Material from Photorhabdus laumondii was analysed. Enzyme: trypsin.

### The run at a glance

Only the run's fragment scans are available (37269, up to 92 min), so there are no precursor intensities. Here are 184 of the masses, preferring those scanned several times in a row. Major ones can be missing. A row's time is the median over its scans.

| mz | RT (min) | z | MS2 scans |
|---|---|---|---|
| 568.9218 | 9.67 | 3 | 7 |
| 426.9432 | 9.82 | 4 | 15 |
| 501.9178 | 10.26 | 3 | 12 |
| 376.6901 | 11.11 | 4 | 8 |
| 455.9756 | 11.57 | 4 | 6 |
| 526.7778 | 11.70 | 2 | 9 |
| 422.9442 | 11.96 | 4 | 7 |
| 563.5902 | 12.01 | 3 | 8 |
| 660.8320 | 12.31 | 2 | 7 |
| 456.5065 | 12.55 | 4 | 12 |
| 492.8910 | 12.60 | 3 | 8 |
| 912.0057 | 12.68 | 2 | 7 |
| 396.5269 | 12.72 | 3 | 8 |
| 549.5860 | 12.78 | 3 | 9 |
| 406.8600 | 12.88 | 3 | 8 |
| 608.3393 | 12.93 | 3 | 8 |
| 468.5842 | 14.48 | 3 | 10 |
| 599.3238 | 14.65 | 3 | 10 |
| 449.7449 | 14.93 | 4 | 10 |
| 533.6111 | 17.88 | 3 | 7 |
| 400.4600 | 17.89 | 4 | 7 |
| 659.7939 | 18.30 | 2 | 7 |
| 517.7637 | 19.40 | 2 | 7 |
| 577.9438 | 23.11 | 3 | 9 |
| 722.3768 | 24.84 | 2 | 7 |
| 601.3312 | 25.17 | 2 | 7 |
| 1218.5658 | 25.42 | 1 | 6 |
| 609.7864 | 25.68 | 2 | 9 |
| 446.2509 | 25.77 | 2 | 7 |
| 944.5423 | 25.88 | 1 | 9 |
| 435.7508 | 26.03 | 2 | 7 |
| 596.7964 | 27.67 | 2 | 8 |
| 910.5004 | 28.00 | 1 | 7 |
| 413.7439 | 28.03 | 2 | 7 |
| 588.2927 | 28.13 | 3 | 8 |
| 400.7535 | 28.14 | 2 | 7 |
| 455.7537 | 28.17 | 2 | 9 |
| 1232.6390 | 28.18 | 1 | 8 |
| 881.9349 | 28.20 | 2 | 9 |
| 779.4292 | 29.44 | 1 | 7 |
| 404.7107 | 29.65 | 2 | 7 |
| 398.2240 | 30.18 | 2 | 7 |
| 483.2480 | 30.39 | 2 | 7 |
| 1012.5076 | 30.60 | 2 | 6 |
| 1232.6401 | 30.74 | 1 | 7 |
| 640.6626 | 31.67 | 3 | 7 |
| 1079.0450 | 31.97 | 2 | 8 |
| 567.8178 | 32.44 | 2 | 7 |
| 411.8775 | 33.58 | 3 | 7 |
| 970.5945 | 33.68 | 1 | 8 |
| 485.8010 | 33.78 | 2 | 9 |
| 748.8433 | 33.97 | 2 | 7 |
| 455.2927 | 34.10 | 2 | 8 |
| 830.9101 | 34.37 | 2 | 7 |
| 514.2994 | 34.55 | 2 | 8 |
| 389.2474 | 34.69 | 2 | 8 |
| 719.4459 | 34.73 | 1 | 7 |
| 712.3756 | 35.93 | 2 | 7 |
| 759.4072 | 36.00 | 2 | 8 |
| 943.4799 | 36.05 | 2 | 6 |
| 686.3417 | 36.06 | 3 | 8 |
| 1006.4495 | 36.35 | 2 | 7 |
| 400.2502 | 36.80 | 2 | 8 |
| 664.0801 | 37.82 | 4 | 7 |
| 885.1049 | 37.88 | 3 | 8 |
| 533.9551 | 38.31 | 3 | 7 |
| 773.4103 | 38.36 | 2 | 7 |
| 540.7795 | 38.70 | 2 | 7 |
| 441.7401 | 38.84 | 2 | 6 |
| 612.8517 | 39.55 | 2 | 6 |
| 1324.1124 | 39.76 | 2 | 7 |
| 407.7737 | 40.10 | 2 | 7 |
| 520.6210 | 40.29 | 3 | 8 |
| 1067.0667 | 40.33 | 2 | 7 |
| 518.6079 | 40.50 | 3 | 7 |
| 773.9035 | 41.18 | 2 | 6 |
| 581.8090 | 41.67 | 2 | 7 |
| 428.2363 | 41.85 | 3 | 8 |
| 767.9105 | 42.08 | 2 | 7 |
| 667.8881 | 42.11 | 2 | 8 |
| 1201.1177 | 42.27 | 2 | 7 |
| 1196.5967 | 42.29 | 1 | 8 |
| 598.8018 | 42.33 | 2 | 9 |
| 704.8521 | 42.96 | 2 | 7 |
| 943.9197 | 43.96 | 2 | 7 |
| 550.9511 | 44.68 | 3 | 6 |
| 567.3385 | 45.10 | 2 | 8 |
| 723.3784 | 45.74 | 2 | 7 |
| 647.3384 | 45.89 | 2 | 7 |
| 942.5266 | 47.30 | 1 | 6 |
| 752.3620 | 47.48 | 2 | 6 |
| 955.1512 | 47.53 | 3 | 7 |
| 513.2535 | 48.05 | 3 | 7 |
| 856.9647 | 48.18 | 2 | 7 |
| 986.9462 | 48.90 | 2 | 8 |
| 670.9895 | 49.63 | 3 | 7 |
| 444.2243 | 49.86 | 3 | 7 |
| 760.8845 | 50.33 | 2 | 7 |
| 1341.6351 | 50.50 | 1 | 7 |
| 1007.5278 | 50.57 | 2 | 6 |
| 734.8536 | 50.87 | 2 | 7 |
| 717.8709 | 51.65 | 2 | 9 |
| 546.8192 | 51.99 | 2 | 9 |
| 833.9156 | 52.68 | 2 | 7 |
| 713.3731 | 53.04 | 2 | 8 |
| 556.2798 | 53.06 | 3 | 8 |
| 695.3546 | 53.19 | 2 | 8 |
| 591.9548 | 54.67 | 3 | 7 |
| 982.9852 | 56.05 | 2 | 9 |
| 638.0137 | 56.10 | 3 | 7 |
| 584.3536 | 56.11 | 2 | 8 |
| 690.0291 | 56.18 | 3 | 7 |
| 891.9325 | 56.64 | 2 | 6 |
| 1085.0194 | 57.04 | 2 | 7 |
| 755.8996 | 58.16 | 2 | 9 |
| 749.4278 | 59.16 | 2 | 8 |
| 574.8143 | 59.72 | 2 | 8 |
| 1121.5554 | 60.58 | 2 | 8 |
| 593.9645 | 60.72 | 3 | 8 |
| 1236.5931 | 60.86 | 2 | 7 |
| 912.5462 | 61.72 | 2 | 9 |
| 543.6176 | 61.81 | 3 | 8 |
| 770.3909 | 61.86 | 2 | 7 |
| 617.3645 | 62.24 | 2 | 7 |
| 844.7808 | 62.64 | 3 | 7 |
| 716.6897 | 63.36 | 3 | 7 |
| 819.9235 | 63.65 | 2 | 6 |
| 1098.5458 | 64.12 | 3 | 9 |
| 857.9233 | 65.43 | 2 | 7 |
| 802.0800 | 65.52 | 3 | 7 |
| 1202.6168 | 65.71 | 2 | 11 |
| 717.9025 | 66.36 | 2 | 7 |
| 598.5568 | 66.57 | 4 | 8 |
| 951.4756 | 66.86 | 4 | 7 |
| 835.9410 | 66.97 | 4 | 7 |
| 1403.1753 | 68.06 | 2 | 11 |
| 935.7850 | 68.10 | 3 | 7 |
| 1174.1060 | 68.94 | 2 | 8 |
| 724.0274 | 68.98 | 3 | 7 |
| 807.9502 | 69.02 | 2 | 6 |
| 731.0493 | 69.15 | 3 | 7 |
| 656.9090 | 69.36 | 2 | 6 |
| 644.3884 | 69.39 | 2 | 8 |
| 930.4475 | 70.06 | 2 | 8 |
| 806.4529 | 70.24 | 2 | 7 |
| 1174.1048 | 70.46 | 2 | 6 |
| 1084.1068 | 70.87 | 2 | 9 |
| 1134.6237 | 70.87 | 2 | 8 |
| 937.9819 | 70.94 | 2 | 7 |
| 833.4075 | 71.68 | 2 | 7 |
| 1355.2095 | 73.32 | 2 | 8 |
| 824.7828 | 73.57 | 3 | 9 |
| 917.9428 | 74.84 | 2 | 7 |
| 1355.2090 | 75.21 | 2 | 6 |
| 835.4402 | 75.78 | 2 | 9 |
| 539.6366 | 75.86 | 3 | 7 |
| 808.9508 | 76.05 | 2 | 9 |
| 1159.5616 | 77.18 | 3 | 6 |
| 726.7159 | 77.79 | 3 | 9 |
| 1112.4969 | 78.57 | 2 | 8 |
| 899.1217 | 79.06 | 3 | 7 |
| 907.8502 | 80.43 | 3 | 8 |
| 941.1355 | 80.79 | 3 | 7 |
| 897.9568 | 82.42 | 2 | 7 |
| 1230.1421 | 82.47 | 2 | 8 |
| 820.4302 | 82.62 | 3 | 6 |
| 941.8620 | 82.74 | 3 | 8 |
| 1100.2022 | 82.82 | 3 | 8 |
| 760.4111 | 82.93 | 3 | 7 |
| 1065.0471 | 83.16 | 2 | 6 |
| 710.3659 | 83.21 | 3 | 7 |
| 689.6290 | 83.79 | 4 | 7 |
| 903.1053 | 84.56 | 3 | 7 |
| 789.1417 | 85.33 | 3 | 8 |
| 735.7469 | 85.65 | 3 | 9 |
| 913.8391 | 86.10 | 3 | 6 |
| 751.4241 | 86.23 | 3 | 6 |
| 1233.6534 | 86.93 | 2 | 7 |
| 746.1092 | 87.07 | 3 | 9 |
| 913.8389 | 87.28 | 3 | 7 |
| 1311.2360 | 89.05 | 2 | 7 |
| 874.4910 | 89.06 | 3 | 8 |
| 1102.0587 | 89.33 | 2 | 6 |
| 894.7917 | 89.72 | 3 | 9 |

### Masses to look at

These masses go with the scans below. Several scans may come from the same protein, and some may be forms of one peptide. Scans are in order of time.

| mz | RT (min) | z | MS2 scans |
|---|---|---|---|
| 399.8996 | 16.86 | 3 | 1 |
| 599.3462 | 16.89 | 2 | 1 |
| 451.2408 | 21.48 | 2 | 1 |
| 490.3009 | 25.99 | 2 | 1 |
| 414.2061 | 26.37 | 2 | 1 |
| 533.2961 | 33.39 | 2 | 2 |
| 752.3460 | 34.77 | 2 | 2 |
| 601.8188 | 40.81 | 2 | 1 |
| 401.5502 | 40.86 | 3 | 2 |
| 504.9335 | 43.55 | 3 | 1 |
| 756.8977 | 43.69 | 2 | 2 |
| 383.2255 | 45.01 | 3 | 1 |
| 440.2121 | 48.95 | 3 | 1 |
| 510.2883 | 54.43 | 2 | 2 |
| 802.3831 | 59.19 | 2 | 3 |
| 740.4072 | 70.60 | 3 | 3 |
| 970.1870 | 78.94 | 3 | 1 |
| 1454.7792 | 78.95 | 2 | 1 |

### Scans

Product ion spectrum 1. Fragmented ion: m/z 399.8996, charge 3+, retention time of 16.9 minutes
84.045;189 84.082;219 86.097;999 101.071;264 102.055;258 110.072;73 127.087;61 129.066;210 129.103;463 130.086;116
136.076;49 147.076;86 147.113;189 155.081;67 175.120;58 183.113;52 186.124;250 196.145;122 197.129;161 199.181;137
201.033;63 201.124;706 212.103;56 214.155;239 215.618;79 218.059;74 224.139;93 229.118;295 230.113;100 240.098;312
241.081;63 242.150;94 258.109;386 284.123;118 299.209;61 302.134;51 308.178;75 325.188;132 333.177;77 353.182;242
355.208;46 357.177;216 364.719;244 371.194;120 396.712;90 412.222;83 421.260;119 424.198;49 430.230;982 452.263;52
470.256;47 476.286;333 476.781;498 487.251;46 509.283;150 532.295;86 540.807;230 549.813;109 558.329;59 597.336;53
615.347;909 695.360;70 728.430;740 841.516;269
Shortlist:
1. VEQIIGKPGEK (confident)
Protein: Isoleucine--tRNA ligase (ileS, Q7N8X2)
Ions assigned:
ion	m/z
Imm-E-H2O	84.045
Imm-K-NH3	84.082
Imm-L/I	86.097
Imm-Q	101.071
Imm-E	102.055
PG-CO internal	127.087
y1-H2O	129.103
y1-NH3	130.086
y1	147.113
PG internal	155.081
GK internal	186.124
a2	201.124
QI-CO internal	214.155
y4(2+)	215.618
b2	229.118
EQ-CO internal	230.113
EQ-H2O internal	240.098
QI internal	242.150
EQ internal	258.109
PGE internal	284.123
IGK internal	299.209
y6(2+)	308.178
y3	333.177
EQI-H2O internal	353.182
b3	357.177
y7(2+)	364.719
EQI internal	371.194
y4-H2O	412.222
y8(2+)	421.260
y4	430.230
y9-H2O(2+)	476.286
y9-NH3(2+)	476.781
y10-H2O(2+)	540.807
y10(2+)	549.813
y5	558.329
y6-H2O	597.336
y6	615.347
y7	728.430
y8	841.516

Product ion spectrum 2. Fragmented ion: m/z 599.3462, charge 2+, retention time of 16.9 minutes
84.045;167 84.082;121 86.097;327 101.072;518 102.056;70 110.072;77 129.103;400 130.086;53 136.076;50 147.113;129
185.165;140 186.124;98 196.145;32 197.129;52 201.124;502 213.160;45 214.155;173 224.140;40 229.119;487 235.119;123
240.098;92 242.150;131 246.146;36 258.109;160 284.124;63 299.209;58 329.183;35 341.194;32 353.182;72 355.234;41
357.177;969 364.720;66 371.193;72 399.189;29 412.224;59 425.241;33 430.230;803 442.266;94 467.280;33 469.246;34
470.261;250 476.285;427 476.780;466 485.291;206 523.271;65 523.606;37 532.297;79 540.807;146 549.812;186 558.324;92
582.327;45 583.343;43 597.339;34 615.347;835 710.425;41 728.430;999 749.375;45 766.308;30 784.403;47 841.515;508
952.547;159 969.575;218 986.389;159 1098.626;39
Same neutral mass as scan 1, in a different charge state and at about the same time. The peaks in common include that scan's y1, y4, y5, y6, y7, y7(2+), y8 and y10(2+).
Shortlist:
1. VEQIIGKPGEK (confident)
Protein: Isoleucine--tRNA ligase (ileS, Q7N8X2)
Ions assigned:
ion	m/z
Imm-E-H2O	84.045
Imm-K-NH3	84.082
Imm-L/I	86.097
Imm-Q	101.072
Imm-E	102.056
y1-H2O	129.103
y1-NH3	130.086
y1	147.113
GK internal	186.124
a2	201.124
QI-CO internal	214.155
b2	229.119
EQ-H2O internal	240.098
QI internal	242.150
EQ internal	258.109
PGE internal	284.124
IGK internal	299.209
a3	329.183
EQI-H2O internal	353.182
QII internal	355.234
b3	357.177
y7(2+)	364.720
EQI internal	371.193
y4-H2O	412.224
y4	430.230
a4	442.266
b4	470.261
y9-H2O(2+)	476.285
y9-NH3(2+)	476.780
y9(2+)	485.291
y10-H2O(2+)	540.807
y10(2+)	549.812
y5	558.324
b5	583.343
y6-H2O	597.339
y6	615.347
y7-H2O	710.425
y7	728.430
y8	841.515
y9-NH3	952.547
y9	969.575
y10	1098.626

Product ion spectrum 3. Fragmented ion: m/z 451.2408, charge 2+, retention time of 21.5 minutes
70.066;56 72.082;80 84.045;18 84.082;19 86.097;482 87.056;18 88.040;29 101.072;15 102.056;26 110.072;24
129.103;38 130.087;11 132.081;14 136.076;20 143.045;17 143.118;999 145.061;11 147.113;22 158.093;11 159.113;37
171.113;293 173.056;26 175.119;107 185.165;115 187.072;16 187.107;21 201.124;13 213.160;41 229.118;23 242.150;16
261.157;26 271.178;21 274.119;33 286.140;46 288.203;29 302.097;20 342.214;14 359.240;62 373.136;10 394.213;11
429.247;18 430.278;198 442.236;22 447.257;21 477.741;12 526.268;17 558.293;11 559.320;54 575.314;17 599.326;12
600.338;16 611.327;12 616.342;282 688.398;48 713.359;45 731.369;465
Shortlist:
1. GLDGEAALR (confident)
Protein: Dihydrolipoamide acetyltransferase component of pyruvate dehydrogenase complex (GPY51_15775, A0A6L9JTY4)
Ions assigned:
ion	m/z
Imm-E-H2O	84.045
Imm-L/I	86.097
Imm-D	88.040
Imm-E	102.056
a2	143.118
DG-CO internal	145.061
y1-NH3	158.093
b2	171.113
DG internal	173.056
y1	175.119
GE internal	187.072
LD-CO internal	201.124
LD internal	229.118
y2-NH3	271.178
b3	286.140
y2	288.203
DGE internal	302.097
y3-NH3	342.214
y3	359.240
DGEA internal	373.136
y4	430.278
parent-H2O(2+)	442.236
y5	559.320
y6	616.342
y7-H2O	713.359
y7	731.369

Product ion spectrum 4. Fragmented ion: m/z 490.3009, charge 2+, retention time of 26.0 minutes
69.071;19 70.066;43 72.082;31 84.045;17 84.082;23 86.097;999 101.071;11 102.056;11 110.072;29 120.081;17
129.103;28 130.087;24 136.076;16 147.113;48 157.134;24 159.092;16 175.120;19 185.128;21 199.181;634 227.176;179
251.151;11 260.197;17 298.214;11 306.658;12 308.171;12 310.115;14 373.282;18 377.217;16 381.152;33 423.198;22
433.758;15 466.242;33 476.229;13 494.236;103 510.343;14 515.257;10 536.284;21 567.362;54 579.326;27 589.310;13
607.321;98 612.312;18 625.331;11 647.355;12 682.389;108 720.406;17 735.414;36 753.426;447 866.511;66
Shortlist:
1. IIAN[Deamidated]GHLLK (confident)
Protein: Isoleucine--tRNA ligase (ileS, Q7N8X2)
Ions assigned:
ion	m/z
Imm-K-NH3	84.082
Imm-L/I	86.097
Imm-H	110.072
y1-H2O	129.103
y1-NH3	130.087
y1	147.113
IA-CO internal	157.134
IA internal	185.128
a2	199.181
b2	227.176
HL internal	251.151
y2	260.197
b3	298.214
GHL internal	308.171
N[Deamidated]GH internal	310.115
y3	373.282
y7(2+)	377.217
AN[Deamidated]GH internal	381.152
N[Deamidated]GHL internal	423.198
y8(2+)	433.758
y4	510.343
y5	567.362
a6	579.326
b6-H2O	589.310
b6	607.321
y6	682.389
b7	720.406
y7	753.426
y8	866.511

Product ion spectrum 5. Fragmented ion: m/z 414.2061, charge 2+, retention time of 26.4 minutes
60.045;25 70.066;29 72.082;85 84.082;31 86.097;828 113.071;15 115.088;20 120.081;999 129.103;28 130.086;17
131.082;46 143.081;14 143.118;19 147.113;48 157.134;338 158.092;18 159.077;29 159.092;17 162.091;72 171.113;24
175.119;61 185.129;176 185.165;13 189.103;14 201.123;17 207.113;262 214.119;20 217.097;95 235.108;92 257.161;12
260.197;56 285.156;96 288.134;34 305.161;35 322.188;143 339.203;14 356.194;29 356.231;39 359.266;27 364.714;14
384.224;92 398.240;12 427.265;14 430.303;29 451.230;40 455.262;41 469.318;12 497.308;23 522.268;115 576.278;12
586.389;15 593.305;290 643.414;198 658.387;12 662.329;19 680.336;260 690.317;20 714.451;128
Shortlist:
1. FSAAEFR (confident)
Protein: Isoleucine--tRNA ligase (ileS, Q7N8X2)
Ions assigned:
ion	m/z
Imm-S	60.045
AA-CO internal	115.088
Imm-F	120.081
SA-CO internal	131.082
AA internal	143.081
y1-NH3	158.092
SA internal	159.077
y1	175.119
a2	207.113
b2-H2O	217.097
b2	235.108
b3-H2O	288.134
y2-NH3	305.161
y2	322.188
y3	451.230
y4	522.268
y5-NH3	576.278
y5	593.305
y6-H2O	662.329
y6	680.336
Likely co-fragmented peptide: LAGGVAVIK, charge 2, m/z 414.27; its peaks: y1 147.113, b2 185.129, y2 260.197, y3 359.266, b5 398.240, y4 430.303, y6 586.389, y7 643.414, y8 714.451

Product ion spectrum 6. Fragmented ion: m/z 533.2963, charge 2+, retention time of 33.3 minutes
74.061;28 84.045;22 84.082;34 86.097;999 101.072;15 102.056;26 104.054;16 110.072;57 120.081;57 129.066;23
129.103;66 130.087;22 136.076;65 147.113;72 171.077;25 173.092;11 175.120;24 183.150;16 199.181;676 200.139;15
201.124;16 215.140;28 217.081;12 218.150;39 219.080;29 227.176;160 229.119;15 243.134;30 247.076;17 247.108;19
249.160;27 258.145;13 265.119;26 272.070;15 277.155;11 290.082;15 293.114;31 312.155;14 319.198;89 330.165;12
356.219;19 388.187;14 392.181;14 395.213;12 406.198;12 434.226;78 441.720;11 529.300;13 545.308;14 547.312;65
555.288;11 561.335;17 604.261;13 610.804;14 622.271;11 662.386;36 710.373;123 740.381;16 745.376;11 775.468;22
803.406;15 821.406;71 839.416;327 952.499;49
Shortlist:
1. LIEYLDTAK (confident)
Protein: Dihydrolipoamide acetyltransferase component of pyruvate dehydrogenase complex (GPY51_15775, A0A6L9JTY4)
Ions assigned:
ion	m/z
Imm-T	74.061
Imm-E-H2O	84.045
Imm-K-NH3	84.082
Imm-L/I	86.097
Imm-E	102.056
y1-H2O	129.103
y1-NH3	130.087
Imm-Y	136.076
y1	147.113
TA internal	173.092
a2	199.181
y2-H2O	200.139
y2-NH3	201.124
IE-CO internal	215.140
DT internal	217.081
y2	218.150
b2	227.176
LD internal	229.119
IE internal	243.134
YL-CO internal	249.160
EY-CO internal	265.119
YL internal	277.155
EY internal	293.114
LDT-H2O internal	312.155
y3	319.198
LDT internal	330.165
b3	356.219
IEY-H2O internal	388.187
YLD internal	392.181
IEY internal	406.198
y4	434.226
y5-H2O	529.300
y5	547.312
y6	710.373
y7-H2O	821.406
y7	839.416
y8	952.499

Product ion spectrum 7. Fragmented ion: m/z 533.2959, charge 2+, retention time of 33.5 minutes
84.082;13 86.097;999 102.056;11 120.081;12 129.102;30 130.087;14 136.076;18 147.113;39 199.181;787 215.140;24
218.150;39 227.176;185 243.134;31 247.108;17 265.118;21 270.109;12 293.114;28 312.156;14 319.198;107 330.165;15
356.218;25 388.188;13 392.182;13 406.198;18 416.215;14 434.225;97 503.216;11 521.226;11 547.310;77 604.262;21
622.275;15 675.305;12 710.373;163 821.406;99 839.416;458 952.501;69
Same precursor as scan 6 and at about the same time. Recurring here: scan 6's y1, y2, y3, y4, y5, y6, y7 and y8.
Shortlist:
1. LIEYLDTAK (confident)
Protein: Dihydrolipoamide acetyltransferase component of pyruvate dehydrogenase complex (GPY51_15775, A0A6L9JTY4)
Ions assigned:
ion	m/z
Imm-K-NH3	84.082
Imm-L/I	86.097
Imm-E	102.056
y1-H2O	129.102
y1-NH3	130.087
Imm-Y	136.076
y1	147.113
a2	199.181
IE-CO internal	215.140
y2	218.150
b2	227.176
IE internal	243.134
EY-CO internal	265.118
EY internal	293.114
LDT-H2O internal	312.156
y3	319.198
LDT internal	330.165
b3	356.218
IEY-H2O internal	388.188
YLD internal	392.182
IEY internal	406.198
y4-H2O	416.215
y4	434.225
EYLD internal	521.226
y5	547.310
y6	710.373
y7-H2O	821.406
y7	839.416
y8	952.501

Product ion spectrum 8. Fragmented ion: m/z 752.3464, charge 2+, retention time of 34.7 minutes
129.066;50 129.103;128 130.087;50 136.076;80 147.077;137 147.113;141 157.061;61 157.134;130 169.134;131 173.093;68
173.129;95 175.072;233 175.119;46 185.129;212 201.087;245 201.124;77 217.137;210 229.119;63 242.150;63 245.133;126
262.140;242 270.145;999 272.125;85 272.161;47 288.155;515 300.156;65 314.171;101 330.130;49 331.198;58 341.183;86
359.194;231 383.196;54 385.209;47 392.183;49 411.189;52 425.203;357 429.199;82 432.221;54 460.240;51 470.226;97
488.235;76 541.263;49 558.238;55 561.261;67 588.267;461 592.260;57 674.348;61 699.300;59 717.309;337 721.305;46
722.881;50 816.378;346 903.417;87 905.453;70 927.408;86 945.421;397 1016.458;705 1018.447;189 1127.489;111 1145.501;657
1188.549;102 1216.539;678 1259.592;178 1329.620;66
Shortlist:
1. SSLAEAEVEYYDK (confident)
Protein: Isoleucine--tRNA ligase (ileS, Q7N8X2)
Ions assigned:
ion	m/z
y1-H2O	129.103
y1-NH3	130.087
Imm-Y	136.076
a2	147.077
y1	147.113
b2-H2O	157.061
LA-CO internal	157.134
AE-CO internal	173.093
SL-CO internal	173.129
b2	175.072
LA internal	185.129
AE internal	201.087
SL internal	201.124
EV internal	229.119
y2	262.140
b3-H2O	270.145
AEA internal	272.125
SLA internal	272.161
b3	288.155
AEV internal	300.156
LAE internal	314.171
EAE internal	330.130
a4	331.198
b4-H2O	341.183
b4	359.194
LAEA internal	385.209
VEY internal	392.183
y3	425.203
EAEV internal	429.199
a5	460.240
b5-H2O	470.226
b5	488.235
b6-H2O	541.263
y4	588.267
y5-H2O	699.300
y5	717.309
y6	816.378
y7-H2O	927.408
y7	945.421
y8	1016.458
y9-H2O	1127.489
y9	1145.501
y10	1216.539
y11	1329.620

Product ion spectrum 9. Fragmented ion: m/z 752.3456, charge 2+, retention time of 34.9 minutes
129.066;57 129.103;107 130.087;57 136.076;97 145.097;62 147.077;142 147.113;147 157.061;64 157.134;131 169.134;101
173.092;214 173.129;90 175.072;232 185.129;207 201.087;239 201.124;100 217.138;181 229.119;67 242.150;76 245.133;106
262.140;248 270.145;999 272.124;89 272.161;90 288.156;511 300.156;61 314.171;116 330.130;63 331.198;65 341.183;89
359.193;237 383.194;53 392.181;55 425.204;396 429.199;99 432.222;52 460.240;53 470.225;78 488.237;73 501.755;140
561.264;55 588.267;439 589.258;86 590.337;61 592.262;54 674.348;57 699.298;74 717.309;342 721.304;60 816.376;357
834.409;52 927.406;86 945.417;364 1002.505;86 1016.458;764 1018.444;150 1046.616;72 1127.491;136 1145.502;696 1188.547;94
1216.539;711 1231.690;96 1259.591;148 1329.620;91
Same precursor as scan 8 and at about the same time. Recurring here: that scan's y4, y5, y6, y7, y8, y9, y10 and y11.
Shortlist:
1. SSLAEAEVEYYDK (confident)
Protein: Isoleucine--tRNA ligase (ileS, Q7N8X2)
Ions assigned:
ion	m/z
y1-H2O	129.103
y1-NH3	130.087
Imm-Y	136.076
a2	147.077
y1	147.113
b2-H2O	157.061
LA-CO internal	157.134
AE-CO internal	173.092
SL-CO internal	173.129
b2	175.072
LA internal	185.129
AE internal	201.087
SL internal	201.124
EV internal	229.119
y2	262.140
b3-H2O	270.145
AEA internal	272.124
SLA internal	272.161
b3	288.156
AEV internal	300.156
LAE internal	314.171
EAE internal	330.130
a4	331.198
b4-H2O	341.183
b4	359.193
VEY internal	392.181
y3	425.204
EAEV internal	429.199
a5	460.240
b5-H2O	470.225
b5	488.237
y4	588.267
y5-H2O	699.298
y5	717.309
y6	816.376
y7-H2O	927.406
y7	945.417
y8	1016.458
y9-H2O	1127.491
y9	1145.502
y10	1216.539
y11	1329.620

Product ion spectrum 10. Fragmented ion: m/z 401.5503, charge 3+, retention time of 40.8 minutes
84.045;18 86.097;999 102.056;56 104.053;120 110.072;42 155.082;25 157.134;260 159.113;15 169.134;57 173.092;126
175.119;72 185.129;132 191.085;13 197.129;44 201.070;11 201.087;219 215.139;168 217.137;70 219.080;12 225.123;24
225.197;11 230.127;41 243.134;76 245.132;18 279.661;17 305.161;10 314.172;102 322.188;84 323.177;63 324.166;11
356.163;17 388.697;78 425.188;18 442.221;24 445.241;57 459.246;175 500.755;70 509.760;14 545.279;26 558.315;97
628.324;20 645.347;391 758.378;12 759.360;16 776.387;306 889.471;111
Shortlist:
1. LAELMSVHFR (confident)
Protein: Dihydrolipoamide acetyltransferase component of pyruvate dehydrogenase complex (GPY51_15775, A0A6L9JTY4)
Ions assigned:
ion	m/z
Imm-E-H2O	84.045
Imm-L/I	86.097
Imm-E	102.056
Imm-M	104.053
Imm-H	110.072
a2	157.134
AE-CO internal	173.092
y1	175.119
b2	185.129
MS-CO internal	191.085
MS-H2O internal	201.070
AE internal	201.087
EL-CO internal	215.139
LM-CO internal	217.137
MS internal	219.080
EL-H2O internal	225.123
y3(2+)	230.127
EL internal	243.134
LM internal	245.132
y4(2+)	279.661
y2-NH3	305.161
b3	314.172
y2	322.188
y5(2+)	323.177
SVH internal	324.166
y6(2+)	388.697
y3-NH3	442.221
y7(2+)	445.241
y3	459.246
y8-H2O(2+)	500.755
y8(2+)	509.760
y9(2+)	545.279
y5-NH3	628.324
y6-H2O	758.378
y6-NH3	759.360
y6	776.387
y7	889.471

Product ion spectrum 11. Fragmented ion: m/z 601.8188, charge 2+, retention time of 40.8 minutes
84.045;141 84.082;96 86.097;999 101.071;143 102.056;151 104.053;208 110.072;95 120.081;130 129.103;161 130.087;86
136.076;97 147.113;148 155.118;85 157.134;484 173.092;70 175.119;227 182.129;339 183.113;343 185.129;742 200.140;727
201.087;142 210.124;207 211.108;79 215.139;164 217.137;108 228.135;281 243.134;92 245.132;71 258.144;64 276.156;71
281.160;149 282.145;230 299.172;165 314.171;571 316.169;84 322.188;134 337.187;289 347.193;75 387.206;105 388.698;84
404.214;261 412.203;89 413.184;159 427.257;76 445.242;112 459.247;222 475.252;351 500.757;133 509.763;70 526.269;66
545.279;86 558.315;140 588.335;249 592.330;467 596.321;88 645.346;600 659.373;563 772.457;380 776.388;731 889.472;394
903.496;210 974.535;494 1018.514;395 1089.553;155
Same neutral mass as scan 10, at another charge and at about the same time. Shared peaks include that scan's y2, y3, y6, y6(2+), y7, y7(2+), y8(2+) and y9(2+).
Shortlist:
1. LAELMSVHFR (fairly confident)
Protein: Dihydrolipoamide acetyltransferase component of pyruvate dehydrogenase complex (GPY51_15775, A0A6L9JTY4)
Ions assigned:
ion	m/z
Imm-E-H2O	84.045
Imm-L/I	86.097
Imm-E	102.056
Imm-M	104.053
Imm-H	110.072
Imm-F	120.081
a2	157.134
AE-CO internal	173.092
y1	175.119
b2	185.129
AE internal	201.087
EL-CO internal	215.139
LM-CO internal	217.137
EL internal	243.134
LM internal	245.132
b3	314.171
y2	322.188
y6(2+)	388.698
b4	427.257
y7(2+)	445.242
y3	459.247
y8-H2O(2+)	500.757
y8(2+)	509.763
y9(2+)	545.279
y6	776.388
y7	889.472
y8	1018.514
y9	1089.553
Likely co-fragmented peptide: QVAMLAIAGAEK, charge 2, m/z 601.33; its peaks: y1 147.113, b2 228.135, y2 276.156, b3 299.172, y3 347.193, y4 404.214, y5 475.252, y6 588.335, y7 659.373, y8 772.457, y9 903.496, y10 974.535

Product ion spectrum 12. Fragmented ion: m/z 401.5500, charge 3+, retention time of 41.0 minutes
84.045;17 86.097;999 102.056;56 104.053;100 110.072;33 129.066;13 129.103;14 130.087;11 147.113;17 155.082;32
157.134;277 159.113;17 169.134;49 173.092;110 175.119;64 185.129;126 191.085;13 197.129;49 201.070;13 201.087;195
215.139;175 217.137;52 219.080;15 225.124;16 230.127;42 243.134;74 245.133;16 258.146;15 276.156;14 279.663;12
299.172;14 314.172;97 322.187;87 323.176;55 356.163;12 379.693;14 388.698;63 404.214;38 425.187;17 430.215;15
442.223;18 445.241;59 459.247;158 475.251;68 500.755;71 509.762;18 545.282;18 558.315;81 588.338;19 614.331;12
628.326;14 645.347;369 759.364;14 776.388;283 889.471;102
Same precursor as scan 10 and at about the same time. Shared peaks include that scan's y4(2+), y5(2+), y6, y6(2+), y7, y7(2+), y8(2+) and y9(2+).
Shortlist:
1. LAELMSVHFR (confident)
Protein: Dihydrolipoamide acetyltransferase component of pyruvate dehydrogenase complex (GPY51_15775, A0A6L9JTY4)
Ions assigned:
ion	m/z
Imm-E-H2O	84.045
Imm-L/I	86.097
Imm-E	102.056
Imm-M	104.053
Imm-H	110.072
a2	157.134
AE-CO internal	173.092
y1	175.119
b2	185.129
MS-CO internal	191.085
MS-H2O internal	201.070
AE internal	201.087
EL-CO internal	215.139
LM-CO internal	217.137
MS internal	219.080
EL-H2O internal	225.124
y3(2+)	230.127
EL internal	243.134
LM internal	245.133
y4(2+)	279.663
b3	314.172
y2	322.187
y5(2+)	323.176
y6-H2O(2+)	379.693
y6(2+)	388.698
y3-NH3	442.223
y7(2+)	445.241
y3	459.247
y8-H2O(2+)	500.755
y8(2+)	509.762
y9(2+)	545.282
y5-NH3	628.326
y6-NH3	759.364
y6	776.388
y7	889.471

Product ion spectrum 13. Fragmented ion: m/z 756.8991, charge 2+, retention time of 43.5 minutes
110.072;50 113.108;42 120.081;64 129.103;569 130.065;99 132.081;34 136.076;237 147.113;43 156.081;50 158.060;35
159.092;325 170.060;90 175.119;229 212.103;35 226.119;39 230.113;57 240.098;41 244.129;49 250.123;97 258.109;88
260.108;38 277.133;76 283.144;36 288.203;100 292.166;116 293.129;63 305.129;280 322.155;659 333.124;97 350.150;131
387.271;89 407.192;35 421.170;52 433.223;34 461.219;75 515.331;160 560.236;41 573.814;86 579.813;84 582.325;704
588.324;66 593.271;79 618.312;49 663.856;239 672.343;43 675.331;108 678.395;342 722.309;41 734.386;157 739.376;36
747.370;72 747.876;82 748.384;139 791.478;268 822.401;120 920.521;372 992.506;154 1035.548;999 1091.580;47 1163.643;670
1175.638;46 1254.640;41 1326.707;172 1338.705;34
Shortlist:
1. WYKDELYQVIR (confident)
Protein: Isoleucine--tRNA ligase (ileS, Q7N8X2)
Ions assigned:
ion	m/z
Imm-Y	136.076
Imm-W	159.092
y1	175.119
KD internal	244.129
y2	288.203
YK internal	292.166
a2	322.155
b2	350.150
y3	387.271
YKD internal	407.192
b3-NH3	461.219
y4	515.331
y9-NH3(2+)	573.814
y9(2+)	582.325
b4	593.271
y10(2+)	663.856
y5	678.395
b5	722.309
parent-NH3(2+)	748.384
y6	791.478
y7	920.521
y8	1035.548
y9	1163.643
y10	1326.707

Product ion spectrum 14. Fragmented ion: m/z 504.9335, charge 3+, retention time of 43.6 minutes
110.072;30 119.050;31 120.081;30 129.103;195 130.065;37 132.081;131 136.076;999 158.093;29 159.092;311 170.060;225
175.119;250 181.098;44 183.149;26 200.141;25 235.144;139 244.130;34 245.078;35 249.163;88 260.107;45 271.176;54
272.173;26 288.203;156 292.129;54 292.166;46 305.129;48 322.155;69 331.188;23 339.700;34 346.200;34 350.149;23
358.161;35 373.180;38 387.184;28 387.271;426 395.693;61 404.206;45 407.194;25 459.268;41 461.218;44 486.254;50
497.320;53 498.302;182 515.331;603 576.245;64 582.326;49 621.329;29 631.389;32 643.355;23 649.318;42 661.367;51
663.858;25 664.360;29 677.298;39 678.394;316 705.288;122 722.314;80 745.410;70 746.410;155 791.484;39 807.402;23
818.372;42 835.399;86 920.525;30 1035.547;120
Same neutral mass as scan 13, in a different charge state and at about the same time. Recurring here: that scan's y3, y4, y5, y6, y7, y8, y9(2+) and y10(2+).
Shortlist:
1. WYKDELYQVIR (confident)
Protein: Isoleucine--tRNA ligase (ileS, Q7N8X2)
Ions assigned:
ion	m/z
Imm-Y	136.076
y1-NH3	158.093
Imm-W	159.092
y1	175.119
KD internal	244.130
DE internal	245.078
y2-NH3	271.176
y2	288.203
YQ internal	292.129
YK internal	292.166
a2	322.155
y5-NH3(2+)	331.188
y5(2+)	339.700
b2	350.149
DEL internal	358.161
y3	387.271
YKD internal	407.194
b3-NH3	461.218
KDEL internal	486.254
y4-H2O	497.320
y4-NH3	498.302
y4	515.331
b4-NH3	576.245
y9(2+)	582.326
y5-NH3	661.367
y10(2+)	663.858
y10(2+) 13C	664.360
y5	678.394
b5-NH3	705.288
b5	722.314
y6	791.484
a6	807.402
b6-NH3	818.372
b6	835.399
y7	920.525
y8	1035.547

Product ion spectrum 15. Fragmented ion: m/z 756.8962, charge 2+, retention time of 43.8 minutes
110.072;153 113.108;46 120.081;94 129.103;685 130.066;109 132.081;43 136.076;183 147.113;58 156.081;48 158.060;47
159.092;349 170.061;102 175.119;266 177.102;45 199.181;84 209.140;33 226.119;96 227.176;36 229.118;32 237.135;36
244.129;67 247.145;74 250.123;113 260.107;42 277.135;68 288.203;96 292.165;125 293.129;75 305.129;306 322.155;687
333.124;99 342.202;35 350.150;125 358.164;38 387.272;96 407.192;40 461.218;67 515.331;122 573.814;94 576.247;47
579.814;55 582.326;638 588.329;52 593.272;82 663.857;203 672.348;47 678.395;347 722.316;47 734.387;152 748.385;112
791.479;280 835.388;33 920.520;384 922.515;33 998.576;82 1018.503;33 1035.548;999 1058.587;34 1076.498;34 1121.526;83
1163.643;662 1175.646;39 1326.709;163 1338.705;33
The same neutral mass as scan 14, in a different charge state and at about the same time. Shared peaks include that scan's y3, y4, y5, y6, y7, y8, y9(2+) and y10(2+).
Shortlist:
1. WYKDELYQVIR (confident)
Protein: Isoleucine--tRNA ligase (ileS, Q7N8X2)
Ions assigned:
ion	m/z
Imm-Y	136.076
Imm-W	159.092
y1	175.119
KD internal	244.129
y2	288.203
YK internal	292.165
a2	322.155
b2	350.150
DEL internal	358.164
y3	387.272
YKD internal	407.192
b3-NH3	461.218
y4	515.331
y9-NH3(2+)	573.814
b4-NH3	576.247
y9(2+)	582.326
b4	593.272
y10(2+)	663.857
y5	678.395
b5	722.316
parent-NH3(2+)	748.385
y6	791.479
y7	920.520
y8	1035.548
y9	1163.643
y10	1326.709

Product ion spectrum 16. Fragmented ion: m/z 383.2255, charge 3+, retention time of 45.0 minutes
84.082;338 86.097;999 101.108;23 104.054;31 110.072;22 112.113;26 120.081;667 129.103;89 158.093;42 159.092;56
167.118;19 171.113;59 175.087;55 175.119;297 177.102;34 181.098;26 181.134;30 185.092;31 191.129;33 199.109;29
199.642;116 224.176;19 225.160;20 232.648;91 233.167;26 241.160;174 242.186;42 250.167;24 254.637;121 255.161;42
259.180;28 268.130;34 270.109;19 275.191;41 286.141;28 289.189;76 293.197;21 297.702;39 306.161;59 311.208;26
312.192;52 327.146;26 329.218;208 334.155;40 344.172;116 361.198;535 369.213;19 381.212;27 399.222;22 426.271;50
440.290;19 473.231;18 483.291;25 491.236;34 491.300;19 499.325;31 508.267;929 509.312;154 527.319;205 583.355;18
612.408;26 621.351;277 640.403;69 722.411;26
Shortlist:
1. KLSPTLFWR (confident)
Protein: Dihydrolipoamide acetyltransferase component of pyruvate dehydrogenase complex (GPY51_15775, A0A6L9JTY4)
Ions assigned:
ion	m/z
Imm-K-NH3	84.082
Imm-L/I	86.097
a1	101.108
Imm-F	120.081
y1-NH3	158.093
Imm-W	159.092
PT-CO internal	171.113
y1	175.119
PT-H2O internal	181.098
SP internal	185.092
PT internal	199.109
b2-H2O	224.176
b2-NH3	225.160
b2	242.186
y3(2+)	254.637
b5-H2O(2+)	255.161
SPT-H2O internal	268.130
SPT internal	286.141
FW-CO internal	306.161
b3-H2O	311.208
b3-NH3	312.192
b3	329.218
FW internal	334.155
y2-NH3	344.172
y2	361.198
LSPT internal	399.222
b4	426.271
y3-NH3	491.236
a5	499.325
y3	508.267
b5-H2O	509.312
b5	527.319
a6	612.408
y4	621.351
b6	640.403

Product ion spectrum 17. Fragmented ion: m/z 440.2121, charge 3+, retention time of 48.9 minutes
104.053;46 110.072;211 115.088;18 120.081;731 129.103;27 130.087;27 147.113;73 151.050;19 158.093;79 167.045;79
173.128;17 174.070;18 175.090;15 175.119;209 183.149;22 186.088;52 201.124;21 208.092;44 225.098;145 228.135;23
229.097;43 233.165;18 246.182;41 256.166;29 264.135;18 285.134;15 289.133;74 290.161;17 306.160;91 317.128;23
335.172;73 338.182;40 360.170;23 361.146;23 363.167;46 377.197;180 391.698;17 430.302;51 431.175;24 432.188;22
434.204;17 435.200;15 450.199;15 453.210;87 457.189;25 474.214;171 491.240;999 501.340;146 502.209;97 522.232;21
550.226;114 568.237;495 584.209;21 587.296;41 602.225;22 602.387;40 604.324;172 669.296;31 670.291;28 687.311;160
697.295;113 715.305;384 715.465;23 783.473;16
Shortlist:
1. HSLDDFINAMR (confident)
Protein: Dihydrolipoamide acetyltransferase component of pyruvate dehydrogenase complex (GPY51_15775, A0A6L9JTY4)
Ions assigned:
ion	m/z
Imm-M	104.053
Imm-H	110.072
Imm-F	120.081
y1-NH3	158.093
SL-CO internal	173.128
y1	175.119
NA internal	186.088
SL internal	201.124
b2	225.098
IN internal	228.135
y2-NH3	289.133
y2	306.160
NAM internal	317.128
b3	338.182
y3-NH3	360.170
y3	377.197
SLDD internal	431.175
parent-H2O(3+)	434.204
b4-H2O	435.200
b4	453.210
y4-NH3	474.214
y4	491.240
b5-H2O	550.226
b5	568.237
y5-NH3	587.296
y5	604.324
a6	687.311
b6-H2O	697.295
b6	715.305

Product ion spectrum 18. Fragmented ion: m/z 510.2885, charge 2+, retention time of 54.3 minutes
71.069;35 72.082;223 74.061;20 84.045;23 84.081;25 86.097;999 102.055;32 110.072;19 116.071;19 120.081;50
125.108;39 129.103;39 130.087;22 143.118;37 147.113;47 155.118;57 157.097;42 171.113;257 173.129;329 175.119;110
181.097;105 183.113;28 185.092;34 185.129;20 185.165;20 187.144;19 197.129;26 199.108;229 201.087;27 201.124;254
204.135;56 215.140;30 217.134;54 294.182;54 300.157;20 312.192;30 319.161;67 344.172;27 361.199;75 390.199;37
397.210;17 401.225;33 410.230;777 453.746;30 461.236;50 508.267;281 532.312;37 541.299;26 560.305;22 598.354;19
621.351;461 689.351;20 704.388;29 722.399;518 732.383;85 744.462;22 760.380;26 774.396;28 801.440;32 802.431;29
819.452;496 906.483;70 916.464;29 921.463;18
Relative to scan 16, the neutral mass is about 128.09 Da lighter. Shared peaks include scan 16's y1, y2, y3 and y4. Shifted by that mass: that scan's b3 to 201.124 (b2 here).
Shortlist:
1. LSPTLFWR (confident)
Protein: Dihydrolipoamide acetyltransferase component of pyruvate dehydrogenase complex (GPY51_15775, A0A6L9JTY4)
Ions assigned:
ion	m/z
Imm-T	74.061
Imm-L/I	86.097
Imm-F	120.081
SP-CO internal	157.097
PT-CO internal	171.113
a2	173.129
y1	175.119
PT-H2O internal	181.097
b2-H2O	183.113
SP internal	185.092
TL-CO internal	187.144
TL-H2O internal	197.129
PT internal	199.108
b2	201.124
TL internal	215.140
PTL-H2O internal	294.182
PTL internal	312.192
y2-NH3	344.172
y2	361.199
y6-H2O(2+)	401.225
y6(2+)	410.230
y7(2+)	453.746
y3	508.267
y4	621.351
y5-H2O	704.388
y5	722.399
y6-H2O	801.440
y6-NH3	802.431
y6	819.452
y7	906.483

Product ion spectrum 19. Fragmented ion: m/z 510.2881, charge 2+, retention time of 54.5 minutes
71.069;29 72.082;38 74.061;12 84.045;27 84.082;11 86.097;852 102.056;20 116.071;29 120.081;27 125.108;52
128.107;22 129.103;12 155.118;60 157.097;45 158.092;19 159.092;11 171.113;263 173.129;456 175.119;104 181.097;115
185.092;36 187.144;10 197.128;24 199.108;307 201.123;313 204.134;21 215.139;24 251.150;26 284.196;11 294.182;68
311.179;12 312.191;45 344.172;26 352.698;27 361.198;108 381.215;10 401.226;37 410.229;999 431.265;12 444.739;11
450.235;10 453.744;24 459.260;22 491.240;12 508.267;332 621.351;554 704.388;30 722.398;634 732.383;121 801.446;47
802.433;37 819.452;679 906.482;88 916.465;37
Same precursor as scan 18 and at about the same time. Recurring here: that scan's y2, y3, y4, y5, y6, y6(2+), y7 and y7(2+).
Shortlist:
1. LSPTLFWR (confident)
Protein: Dihydrolipoamide acetyltransferase component of pyruvate dehydrogenase complex (GPY51_15775, A0A6L9JTY4)
Ions assigned:
ion	m/z
Imm-T	74.061
Imm-L/I	86.097
Imm-F	120.081
SP-CO internal	157.097
y1-NH3	158.092
Imm-W	159.092
PT-CO internal	171.113
a2	173.129
y1	175.119
PT-H2O internal	181.097
SP internal	185.092
TL-CO internal	187.144
TL-H2O internal	197.128
PT internal	199.108
b2	201.123
TL internal	215.139
PTL-H2O internal	294.182
y4(2+)	311.179
PTL internal	312.191
y2-NH3	344.172
y5-H2O(2+)	352.698
y2	361.198
b4-H2O	381.215
y6-H2O(2+)	401.226
y6(2+)	410.229
y7-H2O(2+)	444.739
y7(2+)	453.744
PTLF internal	459.260
y3-NH3	491.240
y3	508.267
y4	621.351
y5-H2O	704.388
y5	722.398
y6-H2O	801.446
y6	819.452
y7	906.482

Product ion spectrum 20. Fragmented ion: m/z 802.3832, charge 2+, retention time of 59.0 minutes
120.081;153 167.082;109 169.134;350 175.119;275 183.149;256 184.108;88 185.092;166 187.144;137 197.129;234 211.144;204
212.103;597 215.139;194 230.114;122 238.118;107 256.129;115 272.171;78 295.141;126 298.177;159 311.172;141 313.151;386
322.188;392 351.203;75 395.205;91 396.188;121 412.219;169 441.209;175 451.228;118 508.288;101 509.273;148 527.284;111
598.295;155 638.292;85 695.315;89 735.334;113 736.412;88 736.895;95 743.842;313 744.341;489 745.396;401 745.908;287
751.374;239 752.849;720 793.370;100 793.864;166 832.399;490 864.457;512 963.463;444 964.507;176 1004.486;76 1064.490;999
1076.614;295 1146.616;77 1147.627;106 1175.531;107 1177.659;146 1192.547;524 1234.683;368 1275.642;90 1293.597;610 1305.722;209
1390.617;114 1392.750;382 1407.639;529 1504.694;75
Shortlist:
1. VPNTQTMSFFEFR (confident)
Protein: Dihydrolipoamide acetyltransferase component of pyruvate dehydrogenase complex (GPY51_15775, A0A6L9JTY4)
Ions assigned:
ion	m/z
Imm-F	120.081
a2	169.134
y1	175.119
PN-CO internal	184.108
b2	197.129
PN internal	212.103
TQ internal	230.114
FF internal	295.141
b3	311.172
PNT internal	313.151
y2	322.188
b4	412.219
PNTQ internal	441.209
y3	451.228
y4	598.295
y10-H2O(2+)	638.292
y11-H2O(2+)	695.315
y12-H2O(2+)	743.842
y12-NH3(2+)	744.341
y12(2+)	752.849
parent-H2O(2+)	793.370
parent-NH3(2+)	793.864
y6	832.399
y8	1064.490
y9-NH3	1175.531
y9	1192.547
y10	1293.597
y11-NH3	1390.617
y11	1407.639
y12	1504.694

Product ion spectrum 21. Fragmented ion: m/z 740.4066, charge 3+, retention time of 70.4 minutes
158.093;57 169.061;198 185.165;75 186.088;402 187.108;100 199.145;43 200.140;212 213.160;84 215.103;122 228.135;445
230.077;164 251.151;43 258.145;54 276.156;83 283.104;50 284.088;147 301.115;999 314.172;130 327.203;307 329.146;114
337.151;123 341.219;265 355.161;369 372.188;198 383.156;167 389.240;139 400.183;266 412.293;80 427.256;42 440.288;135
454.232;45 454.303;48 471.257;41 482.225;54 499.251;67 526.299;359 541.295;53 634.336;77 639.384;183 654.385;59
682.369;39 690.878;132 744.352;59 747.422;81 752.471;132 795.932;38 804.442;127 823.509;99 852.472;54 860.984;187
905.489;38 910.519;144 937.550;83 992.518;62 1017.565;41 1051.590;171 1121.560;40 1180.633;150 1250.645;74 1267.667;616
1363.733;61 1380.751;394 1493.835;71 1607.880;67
Shortlist:
1. ANDVVLNILSENNALLHLEK (confident)
Protein: Isoleucine--tRNA ligase (ileS, Q7N8X2)
Ions assigned:
ion	m/z
a2	158.093
b2-NH3	169.061
VL-CO internal	185.165
b2	186.088
DV-CO internal	187.108
VV internal	199.145
LN-CO internal	200.140
VL internal	213.160
DV internal	215.103
LN internal	228.135
ND internal	230.077
LH internal	251.151
y2-H2O	258.145
y2	276.156
b3-H2O	283.104
b3-NH3	284.088
b3	301.115
DVV internal	314.172
VLN internal	327.203
NDV internal	329.146
LNI internal	341.219
a4	372.188
b4-NH3	383.156
y3	389.240
b4	400.183
DVVL internal	427.256
VLNI internal	440.288
LNIL internal	454.303
a5	471.257
b5-NH3	482.225
b5	499.251
y4	526.299
y11(2+)	634.336
y5	639.384
y12-NH3(2+)	682.369
y12(2+)	690.878
y13(2+)	747.422
y6	752.471
y14-NH3(2+)	795.932
y14(2+)	804.442
y7	823.509
y15-NH3(2+)	852.472
y15(2+)	860.984
y16(2+)	910.519
y8	937.550
y18(2+)	1017.565
y9	1051.590
y10	1180.633
y11-NH3	1250.645
y11	1267.667
y12-NH3	1363.733
y12	1380.751
y13	1493.835
y14	1607.880

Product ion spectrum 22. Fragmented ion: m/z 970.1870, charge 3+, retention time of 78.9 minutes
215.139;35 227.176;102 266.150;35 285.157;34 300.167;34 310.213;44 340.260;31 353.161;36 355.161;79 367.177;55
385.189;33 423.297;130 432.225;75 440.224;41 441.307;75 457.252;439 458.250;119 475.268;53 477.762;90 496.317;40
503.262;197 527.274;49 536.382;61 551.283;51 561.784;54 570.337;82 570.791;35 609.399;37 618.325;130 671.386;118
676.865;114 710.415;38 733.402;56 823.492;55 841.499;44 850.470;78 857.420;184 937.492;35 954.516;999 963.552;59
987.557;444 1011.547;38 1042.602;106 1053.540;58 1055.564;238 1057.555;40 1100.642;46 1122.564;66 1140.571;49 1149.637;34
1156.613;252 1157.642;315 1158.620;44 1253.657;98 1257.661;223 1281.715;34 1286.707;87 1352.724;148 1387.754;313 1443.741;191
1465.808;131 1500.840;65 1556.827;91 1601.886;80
Shortlist:
1. FGVQAPEQPVSLVIWTTTPWTLPANR (confident)
Protein: Isoleucine--tRNA ligase (ileS, Q7N8X2)
Ions assigned:
ion	m/z
TL internal	215.139
GVQ internal	285.157
IW internal	300.167
PEQ internal	355.161
TPW-H2O internal	367.177
TPW internal	385.189
b4	432.225
y4-NH3	440.224
y4	457.252
y4 13C	458.250
a5	475.268
y8(2+)	477.762
PVSLV internal	496.317
b5	503.262
PEQPV internal	551.283
y5	570.337
PVSLVI internal	609.399
y6	671.386
b8	857.420
y8-NH3	937.492
y8	954.516
b10	1053.540
y9	1055.564
b11-H2O	1122.564
b11	1140.571
y10	1156.613
b12	1253.657
y11	1257.661
b13	1352.724
y12	1443.741
b14	1465.808
y13	1556.827
Likely co-fragmented peptide: LIITITEGIPTLDMLAVK, charge 2, m/z 971.07; its peaks: b2 227.176, b3 340.260, b4 441.307, b8 841.499, y9 987.557, y10 1100.642, y12 1286.707, y13 1387.754, y14 1500.840, y15 1601.886

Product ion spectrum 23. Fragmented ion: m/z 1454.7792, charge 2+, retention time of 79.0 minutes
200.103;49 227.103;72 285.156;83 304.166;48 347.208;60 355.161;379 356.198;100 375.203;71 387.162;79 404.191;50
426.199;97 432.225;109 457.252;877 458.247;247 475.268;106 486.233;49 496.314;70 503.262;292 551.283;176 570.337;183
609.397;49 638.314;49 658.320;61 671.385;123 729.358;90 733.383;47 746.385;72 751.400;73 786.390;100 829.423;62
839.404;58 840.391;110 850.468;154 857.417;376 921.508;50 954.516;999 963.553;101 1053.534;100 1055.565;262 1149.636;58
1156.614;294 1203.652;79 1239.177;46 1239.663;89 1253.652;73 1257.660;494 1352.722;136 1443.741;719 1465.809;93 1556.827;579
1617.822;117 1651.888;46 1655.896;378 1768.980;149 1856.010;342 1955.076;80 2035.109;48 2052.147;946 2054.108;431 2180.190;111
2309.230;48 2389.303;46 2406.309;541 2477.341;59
The same neutral mass as scan 22, in a different charge state and at about the same time. Recurring here: scan 22's y5, y6, y8, y9, y10, y11, y12 and y13.
Shortlist:
1. FGVQAPEQPVSLVIWTTTPWTLPANR (confident)
Protein: Isoleucine--tRNA ligase (ileS, Q7N8X2)
Ions assigned:
ion	m/z
QA internal	200.103
PE internal	227.103
GVQ internal	285.156
b3	304.166
PEQ internal	355.161
GVQA internal	356.198
QAPE internal	426.199
b4	432.225
y4	457.252
y4 13C	458.247
a5	475.268
b5-NH3	486.233
PVSLV internal	496.314
b5	503.262
PEQPV internal	551.283
y5	570.337
PVSLVI internal	609.397
PEQPVS internal	638.314
y6	671.385
b7	729.358
a8	829.423
b8-H2O	839.404
b8-NH3	840.391
b8	857.417
y8	954.516
b10	1053.534
y9	1055.565
y10	1156.614
y21(2+)	1203.652
b12	1253.652
y11	1257.660
b13	1352.722
y12	1443.741
b14	1465.809
y13	1556.827
b15	1651.888
y14	1655.896
y15	1768.980
y16	1856.010
y19	2180.190
y20	2309.230
y22	2477.341

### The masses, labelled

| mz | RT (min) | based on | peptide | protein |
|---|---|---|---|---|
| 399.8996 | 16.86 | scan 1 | VEQIIGKPGEK | ileS |
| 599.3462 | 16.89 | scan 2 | VEQIIGKPGEK | ileS |
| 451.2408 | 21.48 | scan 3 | GLDGEAALR | Dihydrolipoamide acetyltransferase component of pyruvate dehydrogenase complex (A0A6L9JTY4) |
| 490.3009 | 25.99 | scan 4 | IIAN[Deamidated]GHLLK | ileS |
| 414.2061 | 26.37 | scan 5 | FSAAEFR | ileS |
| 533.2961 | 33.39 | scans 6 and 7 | LIEYLDTAK | Dihydrolipoamide acetyltransferase component of pyruvate dehydrogenase complex (A0A6L9JTY4) |
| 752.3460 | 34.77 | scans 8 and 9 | SSLAEAEVEYYDK | ileS |
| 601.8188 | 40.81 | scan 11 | LAELMSVHFR | Dihydrolipoamide acetyltransferase component of pyruvate dehydrogenase complex (A0A6L9JTY4) |
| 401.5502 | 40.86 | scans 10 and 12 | LAELMSVHFR | Dihydrolipoamide acetyltransferase component of pyruvate dehydrogenase complex (A0A6L9JTY4) |
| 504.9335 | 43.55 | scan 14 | WYKDELYQVIR | ileS |
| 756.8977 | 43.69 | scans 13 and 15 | WYKDELYQVIR | ileS |
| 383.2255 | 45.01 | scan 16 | KLSPTLFWR | Dihydrolipoamide acetyltransferase component of pyruvate dehydrogenase complex (A0A6L9JTY4) |
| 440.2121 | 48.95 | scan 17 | HSLDDFINAMR | Dihydrolipoamide acetyltransferase component of pyruvate dehydrogenase complex (A0A6L9JTY4) |
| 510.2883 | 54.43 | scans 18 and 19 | LSPTLFWR | Dihydrolipoamide acetyltransferase component of pyruvate dehydrogenase complex (A0A6L9JTY4) |
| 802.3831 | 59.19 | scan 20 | VPNTQTMSFFEFR | Dihydrolipoamide acetyltransferase component of pyruvate dehydrogenase complex (A0A6L9JTY4) |
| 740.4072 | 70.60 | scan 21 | ANDVVLNILSENNALLHLEK | ileS |
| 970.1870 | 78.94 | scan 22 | FGVQAPEQPVSLVIWTTTPWTLPANR | ileS |
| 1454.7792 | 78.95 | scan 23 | FGVQAPEQPVSLVIWTTTPWTLPANR | ileS |

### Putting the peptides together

- Scans 1, 2, 4, 5, 8, 9, 13, 14, 15, 21, 22 and 23: 7 peptides of Isoleucine--tRNA ligase (ileS, Q7N8X2). These scans cover residues 32-42, 106-123, 172-180, 193-205, 226-251 and 379-398 of its 937 residues.
- Scans 3, 6, 7, 10, 11, 12, 16, 17, 18, 19 and 20: 7 peptides of Dihydrolipoamide acetyltransferase component of pyruvate dehydrogenase complex (GPY51_15775, A0A6L9JTY4). These scans cover residues 292-304, 449-458, 460-468, 475-483 and 491-510 of its 521 residues.